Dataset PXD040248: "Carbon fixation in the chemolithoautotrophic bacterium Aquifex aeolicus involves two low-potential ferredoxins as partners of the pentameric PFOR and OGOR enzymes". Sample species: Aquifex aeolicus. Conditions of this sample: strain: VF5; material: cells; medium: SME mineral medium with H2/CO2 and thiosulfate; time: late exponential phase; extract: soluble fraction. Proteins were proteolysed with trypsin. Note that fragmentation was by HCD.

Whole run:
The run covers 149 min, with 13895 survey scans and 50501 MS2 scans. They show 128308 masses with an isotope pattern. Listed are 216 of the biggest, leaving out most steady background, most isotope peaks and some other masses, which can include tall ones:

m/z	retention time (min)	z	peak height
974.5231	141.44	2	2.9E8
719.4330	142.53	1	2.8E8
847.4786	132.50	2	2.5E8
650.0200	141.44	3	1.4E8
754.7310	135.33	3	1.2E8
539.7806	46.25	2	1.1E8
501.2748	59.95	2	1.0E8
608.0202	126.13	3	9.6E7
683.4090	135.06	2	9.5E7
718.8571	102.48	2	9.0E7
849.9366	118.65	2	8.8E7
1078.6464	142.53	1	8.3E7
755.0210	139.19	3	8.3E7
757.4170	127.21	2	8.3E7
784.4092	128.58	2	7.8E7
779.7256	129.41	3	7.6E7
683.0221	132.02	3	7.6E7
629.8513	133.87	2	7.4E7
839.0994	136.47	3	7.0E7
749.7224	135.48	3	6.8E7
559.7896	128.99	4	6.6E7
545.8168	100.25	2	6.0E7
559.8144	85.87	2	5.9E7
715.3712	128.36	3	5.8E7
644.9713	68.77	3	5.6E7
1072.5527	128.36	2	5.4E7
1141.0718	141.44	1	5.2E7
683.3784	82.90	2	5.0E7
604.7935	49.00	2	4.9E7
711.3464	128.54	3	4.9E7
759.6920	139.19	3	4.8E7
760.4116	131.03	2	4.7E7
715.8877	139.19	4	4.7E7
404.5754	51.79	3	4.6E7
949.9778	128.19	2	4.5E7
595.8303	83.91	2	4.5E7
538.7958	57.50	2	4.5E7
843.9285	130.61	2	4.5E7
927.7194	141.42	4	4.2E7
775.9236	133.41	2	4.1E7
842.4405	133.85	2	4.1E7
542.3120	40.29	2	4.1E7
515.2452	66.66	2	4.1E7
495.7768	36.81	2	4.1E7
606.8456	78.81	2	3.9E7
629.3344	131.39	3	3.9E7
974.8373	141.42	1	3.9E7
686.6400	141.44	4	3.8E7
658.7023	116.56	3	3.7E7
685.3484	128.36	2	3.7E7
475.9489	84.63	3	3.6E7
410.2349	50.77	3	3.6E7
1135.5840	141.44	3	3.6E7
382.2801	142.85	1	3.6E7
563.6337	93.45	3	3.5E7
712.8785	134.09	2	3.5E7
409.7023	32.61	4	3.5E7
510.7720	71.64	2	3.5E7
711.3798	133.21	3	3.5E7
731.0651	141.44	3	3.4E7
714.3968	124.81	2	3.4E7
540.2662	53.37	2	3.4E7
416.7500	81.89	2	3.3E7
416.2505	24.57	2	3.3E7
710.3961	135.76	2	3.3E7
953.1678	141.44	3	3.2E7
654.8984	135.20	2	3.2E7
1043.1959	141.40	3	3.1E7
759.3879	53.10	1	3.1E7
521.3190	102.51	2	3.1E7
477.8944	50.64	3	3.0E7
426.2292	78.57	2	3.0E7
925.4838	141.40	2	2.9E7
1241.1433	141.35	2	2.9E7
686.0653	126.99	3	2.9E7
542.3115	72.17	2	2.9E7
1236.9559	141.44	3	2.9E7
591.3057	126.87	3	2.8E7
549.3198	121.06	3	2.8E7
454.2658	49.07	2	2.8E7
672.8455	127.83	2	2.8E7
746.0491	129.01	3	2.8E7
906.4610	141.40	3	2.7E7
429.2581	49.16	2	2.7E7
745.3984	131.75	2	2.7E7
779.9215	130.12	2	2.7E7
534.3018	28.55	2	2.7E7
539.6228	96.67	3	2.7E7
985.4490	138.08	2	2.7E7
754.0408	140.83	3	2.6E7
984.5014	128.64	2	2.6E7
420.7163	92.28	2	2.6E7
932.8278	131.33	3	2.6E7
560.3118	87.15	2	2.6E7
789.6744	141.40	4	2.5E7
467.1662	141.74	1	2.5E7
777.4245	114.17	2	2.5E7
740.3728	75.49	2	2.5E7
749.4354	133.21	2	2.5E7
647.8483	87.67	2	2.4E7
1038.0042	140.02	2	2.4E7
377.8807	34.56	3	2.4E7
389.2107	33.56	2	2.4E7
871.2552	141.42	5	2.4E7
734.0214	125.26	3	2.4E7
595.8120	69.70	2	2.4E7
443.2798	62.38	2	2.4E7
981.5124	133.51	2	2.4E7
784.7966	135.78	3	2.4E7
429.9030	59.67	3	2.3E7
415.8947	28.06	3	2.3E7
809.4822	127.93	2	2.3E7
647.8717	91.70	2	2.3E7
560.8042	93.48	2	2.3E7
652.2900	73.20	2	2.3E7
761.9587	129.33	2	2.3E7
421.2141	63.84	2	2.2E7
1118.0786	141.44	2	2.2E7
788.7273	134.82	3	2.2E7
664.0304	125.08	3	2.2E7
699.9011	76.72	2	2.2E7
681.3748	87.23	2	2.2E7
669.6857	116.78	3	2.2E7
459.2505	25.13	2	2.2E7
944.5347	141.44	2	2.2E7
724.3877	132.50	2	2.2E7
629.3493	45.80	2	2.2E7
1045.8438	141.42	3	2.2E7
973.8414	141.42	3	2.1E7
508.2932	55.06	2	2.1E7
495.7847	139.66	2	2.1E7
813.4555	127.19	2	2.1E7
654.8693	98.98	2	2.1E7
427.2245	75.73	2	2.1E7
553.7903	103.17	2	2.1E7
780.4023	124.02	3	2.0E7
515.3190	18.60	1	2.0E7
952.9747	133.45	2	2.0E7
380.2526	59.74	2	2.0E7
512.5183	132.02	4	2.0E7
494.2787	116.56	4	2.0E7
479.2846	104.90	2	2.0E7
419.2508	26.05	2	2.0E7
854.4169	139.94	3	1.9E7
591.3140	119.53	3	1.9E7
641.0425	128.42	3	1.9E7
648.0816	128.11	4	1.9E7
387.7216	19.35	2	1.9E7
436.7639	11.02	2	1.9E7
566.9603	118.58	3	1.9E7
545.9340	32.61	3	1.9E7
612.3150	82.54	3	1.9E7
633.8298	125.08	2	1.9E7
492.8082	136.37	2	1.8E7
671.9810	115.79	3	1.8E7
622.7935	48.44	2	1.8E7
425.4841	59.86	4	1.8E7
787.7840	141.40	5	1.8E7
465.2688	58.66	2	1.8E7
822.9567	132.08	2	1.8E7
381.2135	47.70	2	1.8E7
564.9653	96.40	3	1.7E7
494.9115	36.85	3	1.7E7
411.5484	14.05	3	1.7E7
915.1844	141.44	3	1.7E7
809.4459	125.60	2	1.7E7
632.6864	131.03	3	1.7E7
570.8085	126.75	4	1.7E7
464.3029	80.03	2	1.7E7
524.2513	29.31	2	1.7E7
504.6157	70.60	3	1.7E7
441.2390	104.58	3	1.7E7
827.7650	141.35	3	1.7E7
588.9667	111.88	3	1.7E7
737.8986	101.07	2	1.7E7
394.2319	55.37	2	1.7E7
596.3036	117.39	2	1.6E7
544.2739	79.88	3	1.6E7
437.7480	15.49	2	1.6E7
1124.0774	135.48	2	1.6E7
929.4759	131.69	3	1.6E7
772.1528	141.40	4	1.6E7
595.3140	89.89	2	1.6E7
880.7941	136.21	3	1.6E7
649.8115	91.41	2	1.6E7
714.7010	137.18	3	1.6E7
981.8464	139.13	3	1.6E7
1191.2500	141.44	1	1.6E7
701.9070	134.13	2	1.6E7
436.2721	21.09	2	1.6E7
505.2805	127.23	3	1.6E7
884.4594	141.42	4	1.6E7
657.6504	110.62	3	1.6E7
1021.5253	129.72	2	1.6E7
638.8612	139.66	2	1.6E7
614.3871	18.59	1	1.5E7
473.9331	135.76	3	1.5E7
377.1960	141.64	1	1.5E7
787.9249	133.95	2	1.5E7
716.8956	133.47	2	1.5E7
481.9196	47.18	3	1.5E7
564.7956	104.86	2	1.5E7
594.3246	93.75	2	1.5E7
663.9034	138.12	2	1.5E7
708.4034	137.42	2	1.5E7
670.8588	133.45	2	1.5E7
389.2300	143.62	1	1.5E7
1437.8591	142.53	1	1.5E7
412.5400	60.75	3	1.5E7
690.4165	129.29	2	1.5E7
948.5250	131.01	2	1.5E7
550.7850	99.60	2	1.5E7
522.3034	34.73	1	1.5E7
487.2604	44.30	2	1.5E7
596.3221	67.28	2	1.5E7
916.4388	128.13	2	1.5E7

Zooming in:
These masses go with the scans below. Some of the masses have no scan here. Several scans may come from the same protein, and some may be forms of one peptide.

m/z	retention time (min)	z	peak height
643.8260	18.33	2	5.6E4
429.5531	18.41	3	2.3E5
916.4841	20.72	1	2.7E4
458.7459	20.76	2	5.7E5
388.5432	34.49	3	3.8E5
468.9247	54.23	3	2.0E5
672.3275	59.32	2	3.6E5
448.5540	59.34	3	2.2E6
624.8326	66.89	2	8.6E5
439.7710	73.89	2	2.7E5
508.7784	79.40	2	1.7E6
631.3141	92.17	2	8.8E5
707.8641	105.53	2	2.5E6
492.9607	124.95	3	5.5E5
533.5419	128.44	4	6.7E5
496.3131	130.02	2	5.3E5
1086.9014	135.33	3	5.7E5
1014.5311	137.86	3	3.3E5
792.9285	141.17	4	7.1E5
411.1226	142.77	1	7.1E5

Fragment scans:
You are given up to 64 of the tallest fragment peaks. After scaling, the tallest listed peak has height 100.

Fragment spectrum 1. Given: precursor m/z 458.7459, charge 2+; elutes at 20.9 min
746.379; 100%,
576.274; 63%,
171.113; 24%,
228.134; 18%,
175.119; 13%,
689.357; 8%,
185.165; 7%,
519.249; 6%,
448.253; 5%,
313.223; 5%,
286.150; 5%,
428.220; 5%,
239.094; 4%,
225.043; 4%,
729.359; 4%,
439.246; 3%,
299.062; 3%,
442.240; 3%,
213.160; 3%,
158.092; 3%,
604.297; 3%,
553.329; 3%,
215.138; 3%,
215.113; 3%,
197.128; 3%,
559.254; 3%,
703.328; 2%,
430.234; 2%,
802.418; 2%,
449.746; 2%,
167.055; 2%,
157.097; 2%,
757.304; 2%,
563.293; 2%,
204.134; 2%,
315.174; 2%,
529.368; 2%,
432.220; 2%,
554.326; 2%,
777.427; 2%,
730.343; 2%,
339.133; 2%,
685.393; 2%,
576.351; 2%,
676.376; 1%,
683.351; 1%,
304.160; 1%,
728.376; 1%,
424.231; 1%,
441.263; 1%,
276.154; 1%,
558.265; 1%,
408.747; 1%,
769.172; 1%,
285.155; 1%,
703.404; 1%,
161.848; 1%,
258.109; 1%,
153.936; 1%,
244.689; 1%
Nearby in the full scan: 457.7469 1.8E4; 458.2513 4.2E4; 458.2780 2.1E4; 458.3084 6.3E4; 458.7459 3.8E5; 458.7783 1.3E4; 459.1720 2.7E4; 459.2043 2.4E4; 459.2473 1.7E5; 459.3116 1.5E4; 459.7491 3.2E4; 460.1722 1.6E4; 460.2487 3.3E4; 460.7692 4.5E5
Leading candidate: AVGIGSQER
Match confidence: confident, 99%
Peak identities:
175.119 y1
304.160 y2
432.220 y3
519.249 y4
576.274 y5
689.357 y6
746.379 y7
171.113 b2
228.134 b3
158.092 y1-NH3
286.150 y2-H2O
558.265 y5-H2O
729.359 y7-NH3
157.097 int VG
258.109 int QE

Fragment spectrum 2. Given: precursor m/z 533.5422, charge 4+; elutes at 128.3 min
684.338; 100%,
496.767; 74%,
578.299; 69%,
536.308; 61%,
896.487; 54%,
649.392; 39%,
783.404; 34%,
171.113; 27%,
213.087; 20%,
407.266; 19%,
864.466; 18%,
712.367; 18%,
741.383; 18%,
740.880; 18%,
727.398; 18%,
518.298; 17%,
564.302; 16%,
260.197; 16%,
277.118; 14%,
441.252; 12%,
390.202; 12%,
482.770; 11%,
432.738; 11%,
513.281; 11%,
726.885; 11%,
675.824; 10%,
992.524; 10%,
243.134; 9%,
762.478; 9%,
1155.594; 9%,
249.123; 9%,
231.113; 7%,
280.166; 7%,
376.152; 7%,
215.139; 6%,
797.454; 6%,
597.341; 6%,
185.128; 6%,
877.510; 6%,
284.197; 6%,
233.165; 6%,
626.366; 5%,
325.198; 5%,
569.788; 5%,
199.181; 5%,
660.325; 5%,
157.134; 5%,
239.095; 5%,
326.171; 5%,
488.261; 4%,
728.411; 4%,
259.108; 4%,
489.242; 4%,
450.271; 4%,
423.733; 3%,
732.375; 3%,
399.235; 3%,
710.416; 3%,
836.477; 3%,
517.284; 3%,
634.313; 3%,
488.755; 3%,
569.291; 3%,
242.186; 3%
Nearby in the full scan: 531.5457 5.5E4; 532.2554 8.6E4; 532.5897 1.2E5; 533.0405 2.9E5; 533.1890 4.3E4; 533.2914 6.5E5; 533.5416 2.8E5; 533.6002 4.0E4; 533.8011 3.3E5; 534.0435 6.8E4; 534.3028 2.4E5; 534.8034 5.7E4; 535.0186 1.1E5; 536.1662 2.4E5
Leading candidate: RLENITHQYPDLIEFLK via the M+2 peak
Match confidence: confident, 99%
Peak identities:
260.197 y2
407.266 y3
536.308 y4
649.392 y5
325.198 y5 2+
762.478 y6
877.510 y7
399.235 b3
513.281 b4
626.366 b5
864.466 b7
432.738 b7 2+
992.524 b8
496.767 b8 2+
1155.594 b9
578.299 b9 2+
684.338 b11 2+
740.880 b12 2+
242.186 y2-H2O
518.298 y4-H2O
423.733 b7-H2O 2+
569.291 b9-H2O 2+
569.788 b9-NH3 2+
675.824 b11-NH3 2+
732.375 b12-NH3 2+
836.477 a7
213.087 int PD
215.139 int IT
243.134 int LE
249.123 int EF-CO
259.108 int EF-H2O
277.118 int EF
326.171 int PDL
376.152 int YPD
390.202 int IEF
741.383 b12 2+ isotope

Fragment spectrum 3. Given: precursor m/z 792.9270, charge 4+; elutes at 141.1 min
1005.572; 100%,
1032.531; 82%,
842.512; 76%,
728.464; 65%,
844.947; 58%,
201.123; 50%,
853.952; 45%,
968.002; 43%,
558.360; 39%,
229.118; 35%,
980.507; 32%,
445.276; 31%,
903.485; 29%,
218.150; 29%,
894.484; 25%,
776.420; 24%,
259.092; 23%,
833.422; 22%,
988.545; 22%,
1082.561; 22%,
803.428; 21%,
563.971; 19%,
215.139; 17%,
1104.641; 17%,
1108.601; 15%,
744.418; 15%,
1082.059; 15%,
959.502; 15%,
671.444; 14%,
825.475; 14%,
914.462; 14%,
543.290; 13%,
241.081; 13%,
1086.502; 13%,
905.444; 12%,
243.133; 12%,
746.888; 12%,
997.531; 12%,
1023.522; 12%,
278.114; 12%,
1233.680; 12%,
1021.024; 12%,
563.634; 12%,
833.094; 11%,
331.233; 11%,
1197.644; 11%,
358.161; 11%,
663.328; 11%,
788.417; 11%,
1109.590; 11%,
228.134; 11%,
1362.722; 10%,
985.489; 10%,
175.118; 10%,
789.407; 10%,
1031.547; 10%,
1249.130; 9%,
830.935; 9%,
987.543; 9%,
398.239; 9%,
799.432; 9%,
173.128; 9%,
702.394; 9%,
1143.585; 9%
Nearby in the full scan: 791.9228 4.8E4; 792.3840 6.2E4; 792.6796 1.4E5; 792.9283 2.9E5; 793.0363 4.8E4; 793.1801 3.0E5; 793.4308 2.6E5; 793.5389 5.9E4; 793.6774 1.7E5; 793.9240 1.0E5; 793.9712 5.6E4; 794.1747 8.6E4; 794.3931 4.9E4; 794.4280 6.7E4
Leading candidate: KLYEELGFKPEGTLTVEEVYNGLLNIAK via the M+1 peak
Match confidence: confident, 99%
Peak identities:
218.150 y2
331.233 y3
445.276 y4
558.360 y5
671.444 y6
728.464 y7
842.512 y8
1005.572 y9
1104.641 y10
1233.680 y11
1362.722 y12
663.328 b5
776.420 b6
980.507 b8
1108.601 b9
746.888 b13 2+
803.428 b14 2+
853.952 b15 2+
903.485 b16 2+
968.002 b17 2+
1032.531 b18 2+
1082.059 b19 2+
1249.130 b22 2+
833.094 b22 3+
201.123 y2-NH3
825.475 y8-NH3
988.545 y9-NH3
844.947 b15-H2O 2+
894.484 b16-H2O 2+
959.502 b17-NH3 2+
1023.522 b18-H2O 2+
788.417 prec-NH3 4+
215.139 int TL
228.134 int LN
229.118 int VE
241.081 int EE-H2O
243.133 int EL
259.092 int EE
278.114 int YN
358.161 int VEE
398.239 int NGLL
833.422 b22 3+ isotope
1082.561 b19 2+ isotope

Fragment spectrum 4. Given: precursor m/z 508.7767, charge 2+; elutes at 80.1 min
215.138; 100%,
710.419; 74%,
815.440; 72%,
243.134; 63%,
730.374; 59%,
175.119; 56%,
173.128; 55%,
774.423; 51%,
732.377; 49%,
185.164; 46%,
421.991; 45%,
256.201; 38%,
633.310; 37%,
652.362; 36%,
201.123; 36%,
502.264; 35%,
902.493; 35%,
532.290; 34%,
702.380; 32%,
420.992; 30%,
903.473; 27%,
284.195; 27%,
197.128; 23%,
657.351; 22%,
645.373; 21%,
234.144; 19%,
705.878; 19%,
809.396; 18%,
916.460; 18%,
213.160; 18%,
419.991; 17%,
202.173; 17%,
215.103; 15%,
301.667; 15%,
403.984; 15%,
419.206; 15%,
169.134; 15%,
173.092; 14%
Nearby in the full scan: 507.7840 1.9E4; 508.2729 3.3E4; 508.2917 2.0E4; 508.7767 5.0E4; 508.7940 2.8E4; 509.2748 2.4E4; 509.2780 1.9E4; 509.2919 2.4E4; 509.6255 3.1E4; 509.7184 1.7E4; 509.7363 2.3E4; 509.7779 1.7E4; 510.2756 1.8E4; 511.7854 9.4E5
Leading candidate: LEEILM[Oxidation]PR
Match confidence: confident, 99%
Peak identities:
175.119 y1
419.206 y3
532.290 y4
645.373 y5
774.423 y6
243.134 b2
710.419 y6-CH4SO
215.138 a2

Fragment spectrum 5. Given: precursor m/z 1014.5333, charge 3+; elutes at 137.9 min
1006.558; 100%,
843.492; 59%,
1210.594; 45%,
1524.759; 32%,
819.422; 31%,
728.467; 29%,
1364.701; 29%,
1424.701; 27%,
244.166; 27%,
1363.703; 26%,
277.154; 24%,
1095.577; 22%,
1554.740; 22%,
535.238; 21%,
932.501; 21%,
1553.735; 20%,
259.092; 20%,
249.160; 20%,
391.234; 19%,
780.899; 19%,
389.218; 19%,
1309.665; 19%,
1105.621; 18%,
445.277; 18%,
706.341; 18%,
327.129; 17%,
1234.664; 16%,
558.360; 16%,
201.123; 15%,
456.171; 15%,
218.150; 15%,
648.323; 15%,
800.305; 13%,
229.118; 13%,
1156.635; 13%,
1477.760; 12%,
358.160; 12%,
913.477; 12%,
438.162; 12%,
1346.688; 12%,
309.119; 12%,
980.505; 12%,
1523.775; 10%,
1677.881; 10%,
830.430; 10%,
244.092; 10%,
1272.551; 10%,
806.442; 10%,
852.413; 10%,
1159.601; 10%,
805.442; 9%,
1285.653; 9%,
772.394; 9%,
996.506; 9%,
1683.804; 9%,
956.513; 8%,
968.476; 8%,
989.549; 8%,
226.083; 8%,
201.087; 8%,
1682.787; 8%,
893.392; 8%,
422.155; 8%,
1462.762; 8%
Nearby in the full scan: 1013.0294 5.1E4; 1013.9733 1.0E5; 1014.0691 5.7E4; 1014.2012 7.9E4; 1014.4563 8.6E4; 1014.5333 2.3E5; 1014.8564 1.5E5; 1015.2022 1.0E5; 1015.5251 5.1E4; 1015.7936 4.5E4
Leading candidate: LYEELGFKPEGTLTVEEVYN[Deamidated]GLLNIAK via the M+1 peak
Match confidence: probable, 90%
Peak identities:
218.150 y2
445.277 y4
558.360 y5
728.467 y7
843.492 y8
1006.558 y9
1105.621 y10
1234.664 y11
1363.703 y12
1462.762 y13
277.154 b2
535.238 b4
648.323 b5
852.413 b7
980.505 b8
1477.760 b13
1677.881 b15
968.476 b17 2+
201.123 y2-NH3
1159.601 y21-H2O 2+
1309.665 y24-NH3 2+
780.899 b14-H2O 2+
830.430 b15-H2O 2+
249.160 a2
229.118 int VE
259.092 int EE
358.160 int VEE
422.155 int YEE
1364.701 y12 isotope

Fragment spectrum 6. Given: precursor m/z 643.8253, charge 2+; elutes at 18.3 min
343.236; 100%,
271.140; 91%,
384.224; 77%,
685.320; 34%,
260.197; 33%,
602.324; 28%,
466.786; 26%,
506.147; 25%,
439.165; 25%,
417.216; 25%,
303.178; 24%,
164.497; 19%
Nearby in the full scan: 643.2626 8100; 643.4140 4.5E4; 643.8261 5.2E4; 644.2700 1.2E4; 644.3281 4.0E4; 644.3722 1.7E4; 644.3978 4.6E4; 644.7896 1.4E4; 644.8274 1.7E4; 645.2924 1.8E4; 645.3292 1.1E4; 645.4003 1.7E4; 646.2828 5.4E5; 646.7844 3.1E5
Leading candidate: VRQEGDLGEAGR
Match confidence: possible, 60%
Peak identities:
303.178 y3
602.324 y6
685.320 b6

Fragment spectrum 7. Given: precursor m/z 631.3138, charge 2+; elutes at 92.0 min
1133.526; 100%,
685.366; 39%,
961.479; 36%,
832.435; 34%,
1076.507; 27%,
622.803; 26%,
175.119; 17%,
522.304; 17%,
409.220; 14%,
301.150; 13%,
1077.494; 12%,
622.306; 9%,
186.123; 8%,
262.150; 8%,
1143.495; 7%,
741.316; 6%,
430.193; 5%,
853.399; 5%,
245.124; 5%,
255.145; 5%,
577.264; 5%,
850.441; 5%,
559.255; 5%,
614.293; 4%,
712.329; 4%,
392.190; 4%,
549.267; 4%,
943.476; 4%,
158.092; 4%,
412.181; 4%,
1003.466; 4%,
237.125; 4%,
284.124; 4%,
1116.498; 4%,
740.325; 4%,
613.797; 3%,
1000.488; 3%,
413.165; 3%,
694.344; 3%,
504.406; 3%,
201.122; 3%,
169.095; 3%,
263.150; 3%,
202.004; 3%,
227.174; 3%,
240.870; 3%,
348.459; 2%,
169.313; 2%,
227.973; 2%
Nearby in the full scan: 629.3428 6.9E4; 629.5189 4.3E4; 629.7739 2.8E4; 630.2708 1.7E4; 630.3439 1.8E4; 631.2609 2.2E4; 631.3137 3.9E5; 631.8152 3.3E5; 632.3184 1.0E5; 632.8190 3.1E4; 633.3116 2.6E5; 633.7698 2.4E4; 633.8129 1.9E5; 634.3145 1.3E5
Leading candidate: KGDEFYLFSR
Match confidence: confident, 99%
Peak identities:
175.119 y1
262.150 y2
409.220 y3
522.304 y4
685.366 y5
832.435 y6
961.479 y7
1076.507 y8
1133.526 y9
186.123 b2
301.150 b3
430.193 b4
577.264 b5
740.325 b6
853.399 b7
1000.488 b8
158.092 y1-NH3
245.124 y2-NH3
392.190 y3-NH3
943.476 y7-H2O
1116.498 y9-NH3
169.095 b2-NH3
284.124 b3-NH3
412.181 b4-H2O
413.165 b4-NH3
559.255 b5-H2O
549.267 a5
712.329 a6
622.306 prec-H2O 2+
622.803 prec-NH3 2+

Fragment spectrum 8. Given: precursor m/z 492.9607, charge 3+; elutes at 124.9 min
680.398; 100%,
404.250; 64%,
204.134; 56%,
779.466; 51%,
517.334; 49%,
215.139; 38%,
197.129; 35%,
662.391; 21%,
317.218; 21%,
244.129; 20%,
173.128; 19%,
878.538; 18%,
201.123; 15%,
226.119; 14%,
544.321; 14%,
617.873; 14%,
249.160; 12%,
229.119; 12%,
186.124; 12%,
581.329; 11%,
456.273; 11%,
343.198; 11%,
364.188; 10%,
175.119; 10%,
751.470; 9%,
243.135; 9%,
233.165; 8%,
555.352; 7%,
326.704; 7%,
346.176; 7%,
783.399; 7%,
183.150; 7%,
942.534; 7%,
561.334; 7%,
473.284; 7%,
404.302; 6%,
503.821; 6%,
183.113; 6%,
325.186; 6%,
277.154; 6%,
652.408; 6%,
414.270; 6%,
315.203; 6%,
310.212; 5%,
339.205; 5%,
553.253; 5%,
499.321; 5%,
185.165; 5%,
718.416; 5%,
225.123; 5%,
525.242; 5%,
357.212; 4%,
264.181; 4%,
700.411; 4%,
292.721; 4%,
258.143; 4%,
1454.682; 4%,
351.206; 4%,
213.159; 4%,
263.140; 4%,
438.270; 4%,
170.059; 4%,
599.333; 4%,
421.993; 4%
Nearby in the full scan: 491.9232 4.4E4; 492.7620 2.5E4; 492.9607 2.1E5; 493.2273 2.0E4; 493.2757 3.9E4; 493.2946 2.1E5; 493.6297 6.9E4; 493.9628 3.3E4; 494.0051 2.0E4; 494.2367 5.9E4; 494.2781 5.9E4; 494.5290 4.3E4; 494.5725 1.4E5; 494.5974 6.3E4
Leading candidate: ELIDKVVYLSIGK
Match confidence: confident, 99%
Peak identities:
204.134 y2
317.218 y3
404.250 y4
517.334 y5
680.398 y6
779.466 y7
878.538 y8
503.821 y9 2+
561.334 y10 2+
617.873 y11 2+
243.135 b2
599.333 b5
186.124 y2-H2O
499.321 y5-H2O
662.391 y6-H2O
225.123 b2-H2O
581.329 b5-H2O
942.534 b8-H2O
215.139 a2
173.128 int LS-CO
183.113 int LS-H2O
201.123 int LS
229.119 int ID
244.129 int DK
249.160 int YL-CO
258.143 int SIG
263.140 int VY
277.154 int YL
343.198 int DKV
346.176 int YLS-H2O
357.212 int IDK
364.188 int YLS

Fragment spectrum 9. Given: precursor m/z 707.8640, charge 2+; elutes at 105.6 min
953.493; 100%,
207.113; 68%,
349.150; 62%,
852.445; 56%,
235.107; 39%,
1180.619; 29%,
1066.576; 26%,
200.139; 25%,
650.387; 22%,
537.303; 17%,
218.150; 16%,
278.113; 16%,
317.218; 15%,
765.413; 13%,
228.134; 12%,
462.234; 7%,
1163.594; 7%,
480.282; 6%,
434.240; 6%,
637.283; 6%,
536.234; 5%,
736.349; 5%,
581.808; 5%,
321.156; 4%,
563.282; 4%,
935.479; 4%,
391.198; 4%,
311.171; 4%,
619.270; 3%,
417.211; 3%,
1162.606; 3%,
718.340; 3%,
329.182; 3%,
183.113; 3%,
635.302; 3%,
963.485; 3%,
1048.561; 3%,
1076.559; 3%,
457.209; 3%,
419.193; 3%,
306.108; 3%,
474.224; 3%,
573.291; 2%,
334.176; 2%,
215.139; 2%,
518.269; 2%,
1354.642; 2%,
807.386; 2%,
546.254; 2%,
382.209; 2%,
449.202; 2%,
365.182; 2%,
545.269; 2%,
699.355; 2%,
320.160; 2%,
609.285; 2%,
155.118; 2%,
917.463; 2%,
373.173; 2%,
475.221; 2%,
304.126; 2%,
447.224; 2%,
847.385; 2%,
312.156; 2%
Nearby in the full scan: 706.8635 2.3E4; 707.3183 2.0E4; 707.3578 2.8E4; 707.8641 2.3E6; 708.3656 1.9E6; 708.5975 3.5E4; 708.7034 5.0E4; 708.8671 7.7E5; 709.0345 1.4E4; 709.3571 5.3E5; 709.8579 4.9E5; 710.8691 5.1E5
Leading candidate: AYNLTSDLGYVAK
Match confidence: confident, 99%
Peak identities:
218.150 y2
317.218 y3
480.282 y4
537.303 y5
650.387 y6
765.413 y7
852.445 y8
953.493 y9
1066.576 y10
1180.619 y11
235.107 b2
349.150 b3
462.234 b4
563.282 b5
200.139 y2-H2O
935.479 y9-H2O
1048.561 y10-H2O
1162.606 y11-H2O
1163.594 y11-NH3
581.808 y11-H2O 2+
545.269 b5-H2O
546.254 b5-NH3
207.113 a2
321.156 a3
434.240 a4
699.355 prec-NH3 2+
215.139 int LT
228.134 int NL
278.113 int YN
311.171 int NLT-H2O
320.160 int GYV
329.182 int NLT
334.176 int LGY
373.173 int SDLG
391.198 int YNL
449.202 int DLGY

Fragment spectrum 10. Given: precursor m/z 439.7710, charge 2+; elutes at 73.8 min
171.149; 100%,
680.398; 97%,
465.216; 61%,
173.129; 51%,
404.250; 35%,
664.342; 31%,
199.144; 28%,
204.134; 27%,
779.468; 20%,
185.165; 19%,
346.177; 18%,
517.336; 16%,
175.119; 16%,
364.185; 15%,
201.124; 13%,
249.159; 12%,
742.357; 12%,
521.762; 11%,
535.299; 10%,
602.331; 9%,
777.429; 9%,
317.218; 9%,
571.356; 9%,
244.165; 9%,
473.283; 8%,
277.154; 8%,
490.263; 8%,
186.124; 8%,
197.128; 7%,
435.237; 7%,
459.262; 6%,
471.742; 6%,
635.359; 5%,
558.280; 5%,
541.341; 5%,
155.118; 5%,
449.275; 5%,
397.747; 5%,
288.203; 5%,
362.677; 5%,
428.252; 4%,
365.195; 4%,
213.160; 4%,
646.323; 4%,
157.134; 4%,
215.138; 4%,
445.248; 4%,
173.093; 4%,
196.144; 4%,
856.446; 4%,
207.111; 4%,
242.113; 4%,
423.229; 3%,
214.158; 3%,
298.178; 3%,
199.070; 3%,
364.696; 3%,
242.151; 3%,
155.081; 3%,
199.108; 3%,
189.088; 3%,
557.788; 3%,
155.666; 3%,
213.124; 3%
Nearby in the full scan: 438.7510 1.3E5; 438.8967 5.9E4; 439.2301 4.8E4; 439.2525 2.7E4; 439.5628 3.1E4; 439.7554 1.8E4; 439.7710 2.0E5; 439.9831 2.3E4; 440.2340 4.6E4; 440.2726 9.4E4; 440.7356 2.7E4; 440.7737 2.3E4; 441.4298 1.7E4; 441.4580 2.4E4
Compared with scan 8, the neutral mass is about 598.33 Da lighter. The peaks in common include that scan's y2, y3, y4, y5, y6 and y7.
Leading candidate: VVYLSIGK
Match confidence: confident, 99%
Peak identities:
204.134 y2
317.218 y3
404.250 y4
517.336 y5
680.398 y6
779.468 y7
199.144 b2
186.124 y2-H2O
171.149 a2
173.129 int LS-CO
201.124 int LS
249.159 int YL-CO
277.154 int YL
346.177 int YLS-H2O
364.185 int YLS

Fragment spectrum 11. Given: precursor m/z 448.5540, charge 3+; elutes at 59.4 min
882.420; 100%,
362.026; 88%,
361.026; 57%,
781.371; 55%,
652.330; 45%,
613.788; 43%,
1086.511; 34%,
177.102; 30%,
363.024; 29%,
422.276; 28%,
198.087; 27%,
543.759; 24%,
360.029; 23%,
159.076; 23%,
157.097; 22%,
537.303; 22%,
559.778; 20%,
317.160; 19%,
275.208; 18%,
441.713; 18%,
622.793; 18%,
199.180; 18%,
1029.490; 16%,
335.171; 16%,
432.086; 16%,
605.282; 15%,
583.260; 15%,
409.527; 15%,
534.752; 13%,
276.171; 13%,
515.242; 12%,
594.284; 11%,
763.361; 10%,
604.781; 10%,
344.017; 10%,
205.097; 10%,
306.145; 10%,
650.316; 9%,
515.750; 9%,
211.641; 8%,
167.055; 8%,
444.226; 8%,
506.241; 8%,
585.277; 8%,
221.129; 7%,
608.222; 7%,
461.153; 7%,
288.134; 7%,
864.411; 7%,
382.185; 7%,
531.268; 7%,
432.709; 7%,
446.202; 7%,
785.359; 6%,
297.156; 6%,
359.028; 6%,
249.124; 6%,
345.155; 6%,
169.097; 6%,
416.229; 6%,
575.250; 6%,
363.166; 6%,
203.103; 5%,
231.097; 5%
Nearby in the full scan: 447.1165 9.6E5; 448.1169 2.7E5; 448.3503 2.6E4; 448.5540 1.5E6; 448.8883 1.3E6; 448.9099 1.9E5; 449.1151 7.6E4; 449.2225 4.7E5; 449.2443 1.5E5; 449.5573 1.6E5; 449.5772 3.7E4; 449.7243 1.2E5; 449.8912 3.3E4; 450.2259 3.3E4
Leading candidate: VGTGFTEDDFKK
Match confidence: confident, 99%
Peak identities:
275.208 y2
422.276 y3
211.641 y3 2+
537.303 y4
652.330 y5
781.371 y6
882.420 y7
441.713 y7 2+
1029.490 y8
1086.511 y9
543.759 y9 2+
594.284 y10 2+
622.793 y11 2+
157.097 b2
763.361 y6-H2O
382.185 y6-H2O 2+
864.411 y7-H2O
432.709 y7-H2O 2+
506.241 y8-H2O 2+
534.752 y9-H2O 2+
585.277 y10-H2O 2+
613.788 y11-H2O 2+
297.156 b4-H2O
444.226 b5-H2O
159.076 int GT
177.102 int GF-CO
203.103 int TE-CO
205.097 int GF
221.129 int FT-CO
231.097 int TE
249.124 int FT
276.171 int FK
288.134 int TGF-H2O
306.145 int TGF
363.166 int GTGF
461.153 int TEDD

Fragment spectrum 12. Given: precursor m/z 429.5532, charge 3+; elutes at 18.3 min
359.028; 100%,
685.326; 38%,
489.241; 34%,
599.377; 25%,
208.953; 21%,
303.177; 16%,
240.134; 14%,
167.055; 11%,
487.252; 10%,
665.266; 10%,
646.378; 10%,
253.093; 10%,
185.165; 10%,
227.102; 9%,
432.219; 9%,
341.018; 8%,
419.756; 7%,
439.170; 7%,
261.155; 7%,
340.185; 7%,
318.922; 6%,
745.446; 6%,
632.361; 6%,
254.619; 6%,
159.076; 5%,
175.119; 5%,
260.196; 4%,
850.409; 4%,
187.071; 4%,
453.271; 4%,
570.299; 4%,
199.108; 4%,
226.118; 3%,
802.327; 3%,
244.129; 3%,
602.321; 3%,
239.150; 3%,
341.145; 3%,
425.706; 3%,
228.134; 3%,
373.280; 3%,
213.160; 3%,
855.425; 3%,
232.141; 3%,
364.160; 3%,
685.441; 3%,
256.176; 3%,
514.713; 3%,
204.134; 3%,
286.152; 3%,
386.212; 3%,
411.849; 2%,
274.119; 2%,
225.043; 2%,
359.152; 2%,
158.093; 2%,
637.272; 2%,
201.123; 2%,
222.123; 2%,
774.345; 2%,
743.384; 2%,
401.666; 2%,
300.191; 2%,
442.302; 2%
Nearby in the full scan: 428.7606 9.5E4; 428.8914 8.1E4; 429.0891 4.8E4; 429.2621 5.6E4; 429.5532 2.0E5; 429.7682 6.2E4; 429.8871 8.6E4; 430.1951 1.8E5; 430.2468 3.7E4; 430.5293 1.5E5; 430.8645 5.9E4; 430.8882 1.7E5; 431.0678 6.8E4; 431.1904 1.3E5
Leading candidate: VRQEGDLGEAGR
Match confidence: confident, 99%
Peak identities:
175.119 y1
232.141 y2
303.177 y3
432.219 y4
489.241 y5
602.321 y6
256.176 b2
570.299 b5
685.326 b6
855.425 b8
158.093 y1-NH3
286.152 y3-NH3
239.150 b2-NH3
Apparently also in the isolation window: HDWPEHPENK, 3+, precursor 430.19. Ions: b2 253.093, y2 261.155, b3 439.170, y4 487.252, b5 665.266, b6 802.327, y7 850.409

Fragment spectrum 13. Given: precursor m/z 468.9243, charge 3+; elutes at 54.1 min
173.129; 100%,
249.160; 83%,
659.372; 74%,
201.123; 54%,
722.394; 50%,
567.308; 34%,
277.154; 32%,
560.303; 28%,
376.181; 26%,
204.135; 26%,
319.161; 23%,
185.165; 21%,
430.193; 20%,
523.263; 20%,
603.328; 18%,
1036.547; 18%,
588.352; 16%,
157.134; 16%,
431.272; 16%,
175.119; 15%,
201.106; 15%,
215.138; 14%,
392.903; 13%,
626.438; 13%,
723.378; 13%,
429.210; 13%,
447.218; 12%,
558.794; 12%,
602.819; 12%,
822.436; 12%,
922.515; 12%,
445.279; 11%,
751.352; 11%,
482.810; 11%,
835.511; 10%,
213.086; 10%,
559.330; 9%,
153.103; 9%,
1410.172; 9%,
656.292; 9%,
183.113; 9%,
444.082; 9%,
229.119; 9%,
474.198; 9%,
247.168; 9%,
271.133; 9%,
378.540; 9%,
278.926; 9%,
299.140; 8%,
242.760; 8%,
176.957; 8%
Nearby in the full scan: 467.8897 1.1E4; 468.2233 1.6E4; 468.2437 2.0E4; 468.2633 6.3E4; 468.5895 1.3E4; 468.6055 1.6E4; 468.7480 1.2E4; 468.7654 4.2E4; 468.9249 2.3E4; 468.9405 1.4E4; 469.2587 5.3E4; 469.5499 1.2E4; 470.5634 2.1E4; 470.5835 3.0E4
Leading candidate: SLAPNSIYQAGKR
Match confidence: confident, 99%
Peak identities:
175.119 y1
431.272 y4
559.330 y5
722.394 y6
922.515 y8
1036.547 y9
567.308 y10 2+
378.540 y10 3+
602.819 y11 2+
659.372 y12 2+
201.123 b2
558.794 y10-NH3 2+
183.113 b2-H2O
173.129 a2
249.160 int IY-CO
277.154 int IY

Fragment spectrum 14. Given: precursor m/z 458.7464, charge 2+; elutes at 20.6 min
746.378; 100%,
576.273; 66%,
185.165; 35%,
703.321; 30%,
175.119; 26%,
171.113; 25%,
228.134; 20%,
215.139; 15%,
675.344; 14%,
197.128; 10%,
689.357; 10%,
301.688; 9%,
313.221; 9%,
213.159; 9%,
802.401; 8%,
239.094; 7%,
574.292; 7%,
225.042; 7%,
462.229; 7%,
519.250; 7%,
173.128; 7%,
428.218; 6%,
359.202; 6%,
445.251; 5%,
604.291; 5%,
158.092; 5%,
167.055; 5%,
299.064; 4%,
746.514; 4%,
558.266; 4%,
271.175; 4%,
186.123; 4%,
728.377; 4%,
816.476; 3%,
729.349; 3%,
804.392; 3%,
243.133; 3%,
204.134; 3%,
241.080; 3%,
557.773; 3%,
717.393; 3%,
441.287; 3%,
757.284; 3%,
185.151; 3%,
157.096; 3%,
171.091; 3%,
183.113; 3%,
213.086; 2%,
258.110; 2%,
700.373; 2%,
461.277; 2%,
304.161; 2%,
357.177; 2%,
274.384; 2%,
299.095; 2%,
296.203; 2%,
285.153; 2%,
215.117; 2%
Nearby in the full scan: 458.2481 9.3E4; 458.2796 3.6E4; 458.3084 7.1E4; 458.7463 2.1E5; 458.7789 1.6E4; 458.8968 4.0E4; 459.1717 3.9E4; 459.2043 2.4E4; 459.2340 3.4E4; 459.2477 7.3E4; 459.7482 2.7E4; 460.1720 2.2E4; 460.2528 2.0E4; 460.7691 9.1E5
The same precursor as scan 1 and at about the same time. Recurring here: scan 1's b2, b3, y1, y2, y4, y5, y6 and y7.
Leading candidate: AVGIGSQER
Match confidence: confident, 99%
Peak identities:
175.119 y1
304.161 y2
519.250 y4
576.273 y5
689.357 y6
746.378 y7
171.113 b2
228.134 b3
158.092 y1-NH3
558.266 y5-H2O
729.349 y7-NH3
157.096 int VG
258.110 int QE

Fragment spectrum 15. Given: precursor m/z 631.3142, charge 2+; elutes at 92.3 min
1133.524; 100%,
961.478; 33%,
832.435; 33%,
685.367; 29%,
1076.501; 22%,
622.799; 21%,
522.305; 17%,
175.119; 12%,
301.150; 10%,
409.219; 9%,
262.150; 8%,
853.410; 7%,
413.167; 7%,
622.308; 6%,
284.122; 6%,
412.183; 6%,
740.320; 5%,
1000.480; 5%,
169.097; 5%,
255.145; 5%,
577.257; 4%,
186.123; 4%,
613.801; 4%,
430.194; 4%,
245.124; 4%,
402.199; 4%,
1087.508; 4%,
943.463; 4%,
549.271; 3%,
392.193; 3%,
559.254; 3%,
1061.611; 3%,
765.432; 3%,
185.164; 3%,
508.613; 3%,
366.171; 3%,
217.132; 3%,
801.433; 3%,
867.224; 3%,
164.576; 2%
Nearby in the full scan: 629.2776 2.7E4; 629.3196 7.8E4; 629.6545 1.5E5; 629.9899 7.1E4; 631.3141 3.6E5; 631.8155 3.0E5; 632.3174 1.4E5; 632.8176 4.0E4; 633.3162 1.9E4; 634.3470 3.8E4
The same precursor as scan 7 and at about the same time. Recurring here: that scan's y2, y3, y4, y5, y6, y7, y8 and y9.
Leading candidate: KGDEFYLFSR
Match confidence: confident, 99%
Peak identities:
175.119 y1
262.150 y2
409.219 y3
522.305 y4
685.367 y5
832.435 y6
961.478 y7
1076.501 y8
1133.524 y9
186.123 b2
301.150 b3
430.194 b4
577.257 b5
740.320 b6
853.410 b7
1000.480 b8
1087.508 b9
245.124 y2-NH3
392.193 y3-NH3
943.463 y7-H2O
169.097 b2-NH3
284.122 b3-NH3
412.183 b4-H2O
413.167 b4-NH3
559.254 b5-H2O
402.199 a4
622.308 prec-H2O 2+
622.799 prec-NH3 2+

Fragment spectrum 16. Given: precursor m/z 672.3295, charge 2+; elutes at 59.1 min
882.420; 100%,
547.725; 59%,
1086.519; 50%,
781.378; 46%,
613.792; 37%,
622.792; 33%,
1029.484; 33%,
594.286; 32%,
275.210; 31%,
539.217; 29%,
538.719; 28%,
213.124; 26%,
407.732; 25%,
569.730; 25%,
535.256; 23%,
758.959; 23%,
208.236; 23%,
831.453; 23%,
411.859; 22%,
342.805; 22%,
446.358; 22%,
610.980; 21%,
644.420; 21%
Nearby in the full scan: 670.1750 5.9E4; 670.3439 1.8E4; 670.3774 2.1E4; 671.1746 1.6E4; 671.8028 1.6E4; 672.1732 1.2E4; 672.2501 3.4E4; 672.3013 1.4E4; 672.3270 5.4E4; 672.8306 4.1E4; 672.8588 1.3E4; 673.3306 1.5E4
The same neutral mass as scan 11, at another charge and at about the same time. The peaks in common include that scan's y2, y6, y7, y8, y9, y10 2+ and y11 2+.
Leading candidate: VGTGFTEDDFKK
Match confidence: confident, 99%
Peak identities:
275.210 y2
781.378 y6
882.420 y7
1029.484 y8
1086.519 y9
594.286 y10 2+
622.792 y11 2+
535.256 y9-NH3 2+
613.792 y11-H2O 2+

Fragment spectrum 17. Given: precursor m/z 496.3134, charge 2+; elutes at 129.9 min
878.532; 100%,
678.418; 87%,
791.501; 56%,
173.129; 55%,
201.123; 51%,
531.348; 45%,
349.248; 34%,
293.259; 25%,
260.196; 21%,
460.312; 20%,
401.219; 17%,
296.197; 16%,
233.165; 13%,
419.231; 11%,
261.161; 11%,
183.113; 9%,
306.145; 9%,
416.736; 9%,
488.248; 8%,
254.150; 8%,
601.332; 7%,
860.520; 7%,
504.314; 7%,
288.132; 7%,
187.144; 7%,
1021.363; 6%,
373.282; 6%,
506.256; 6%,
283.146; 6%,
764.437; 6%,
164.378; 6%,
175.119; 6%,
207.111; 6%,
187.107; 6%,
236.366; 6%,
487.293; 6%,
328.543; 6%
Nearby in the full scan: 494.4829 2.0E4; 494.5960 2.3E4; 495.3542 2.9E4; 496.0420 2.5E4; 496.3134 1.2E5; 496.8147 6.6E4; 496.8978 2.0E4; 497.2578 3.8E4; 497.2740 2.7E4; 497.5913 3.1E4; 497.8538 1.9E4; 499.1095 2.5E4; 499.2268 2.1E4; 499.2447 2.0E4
Leading candidate: ISIFASLLK
Match confidence: confident, 99%
Peak identities:
260.196 y2
373.282 y3
460.312 y4
531.348 y5
678.418 y6
791.501 y7
878.532 y8
201.123 b2
860.520 y8-H2O
183.113 b2-H2O
296.197 b3-H2O
601.332 b6-H2O
173.129 a2
233.165 int IF-CO
261.161 int IF
288.132 int FAS-H2O
306.145 int FAS
419.231 int SIFA

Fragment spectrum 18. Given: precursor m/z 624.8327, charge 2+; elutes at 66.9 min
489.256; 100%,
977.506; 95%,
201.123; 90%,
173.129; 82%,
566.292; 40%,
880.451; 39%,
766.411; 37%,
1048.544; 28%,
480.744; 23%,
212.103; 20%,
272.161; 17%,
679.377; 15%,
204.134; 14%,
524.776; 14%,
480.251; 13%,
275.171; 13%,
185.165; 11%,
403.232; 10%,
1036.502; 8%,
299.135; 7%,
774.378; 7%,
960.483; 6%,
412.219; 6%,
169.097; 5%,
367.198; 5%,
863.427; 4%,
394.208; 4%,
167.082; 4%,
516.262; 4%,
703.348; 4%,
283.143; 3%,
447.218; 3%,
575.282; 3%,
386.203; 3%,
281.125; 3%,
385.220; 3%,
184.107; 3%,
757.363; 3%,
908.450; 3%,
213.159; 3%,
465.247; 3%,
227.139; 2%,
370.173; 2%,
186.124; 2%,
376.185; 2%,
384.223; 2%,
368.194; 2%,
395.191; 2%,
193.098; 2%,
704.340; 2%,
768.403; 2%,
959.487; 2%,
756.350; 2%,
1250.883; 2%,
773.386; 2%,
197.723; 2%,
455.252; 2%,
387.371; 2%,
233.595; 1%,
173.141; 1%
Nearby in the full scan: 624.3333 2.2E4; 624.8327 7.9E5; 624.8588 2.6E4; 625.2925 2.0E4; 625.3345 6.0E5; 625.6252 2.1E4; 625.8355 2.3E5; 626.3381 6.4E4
Against scan 13, this peptide measures about 156.10 Da lighter. Recurring here: scan 13's b2. Moved by the same mass: that scan's y4 to 275.171 (y3 here), y5 to 403.232 (y4 here), y6 to 566.292 (y5 here), y8 to 766.411 (y7 here), y9 to 880.451 (y8 here).
Leading candidate: SLAPNSIYQAGK
Match confidence: confident, 99%
Peak identities:
204.134 y2
275.171 y3
403.232 y4
566.292 y5
679.377 y6
766.411 y7
880.451 y8
977.506 y9
489.256 y9 2+
1048.544 y10
524.776 y10 2+
201.123 b2
272.161 b3
186.124 y2-H2O
385.220 y4-H2O
386.203 y4-NH3
863.427 y8-NH3
959.487 y9-H2O
960.483 y9-NH3
480.251 y9-H2O 2+
480.744 y9-NH3 2+
516.262 y10-NH3 2+
465.247 b5-H2O
173.129 a2
169.097 int AP
184.107 int PN-CO
212.103 int PN
281.125 int PNS-H2O
283.143 int APN
299.135 int PNS
370.173 int APNS
412.219 int PNSI
575.282 int PNSIY

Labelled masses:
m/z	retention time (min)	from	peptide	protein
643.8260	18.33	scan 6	VRQEGDLGEAGR (uncertain)	lig, if the peptide is right
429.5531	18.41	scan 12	VRQEGDLGEAGR	lig
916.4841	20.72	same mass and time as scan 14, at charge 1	AVGIGSQER	lig
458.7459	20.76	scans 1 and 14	AVGIGSQER	lig
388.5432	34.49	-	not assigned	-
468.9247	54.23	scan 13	SLAPNSIYQAGKR	lig
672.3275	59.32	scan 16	VGTGFTEDDFKK	lig
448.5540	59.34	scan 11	VGTGFTEDDFKK	lig
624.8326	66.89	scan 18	SLAPNSIYQAGK	lig
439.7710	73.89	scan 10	VVYLSIGK	lig
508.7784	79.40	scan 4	LEEILM[Oxidation]PR	lig
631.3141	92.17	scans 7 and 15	KGDEFYLFSR	lig
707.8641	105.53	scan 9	AYNLTSDLGYVAK	lig
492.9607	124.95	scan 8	ELIDKVVYLSIGK	lig
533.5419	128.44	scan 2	RLENITHQYPDLIEFLK via the M+2 peak	lig
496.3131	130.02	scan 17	ISIFASLLK	lig
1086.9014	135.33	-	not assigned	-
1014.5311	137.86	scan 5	LYEELGFKPEGTLTVEEVYN[Deamidated]GLLNIAK via the M+1 peak	lig
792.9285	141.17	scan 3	KLYEELGFKPEGTLTVEEVYNGLLNIAK via the M+1 peak	lig
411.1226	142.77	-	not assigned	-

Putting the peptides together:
- Scans 1, 2, 3, 4, 5, 7, 8, 9, 10, 11, 12, 13, 14, 15, 16, 17 and 18: 14 peptides of Probable DNA ligase (lig, O67398). These scans cover residues 36-48, 84-132, 134-142, 190-202, 261-287, 404-416 and 474-493 of its 584 residues. Scan 6 may belong here too.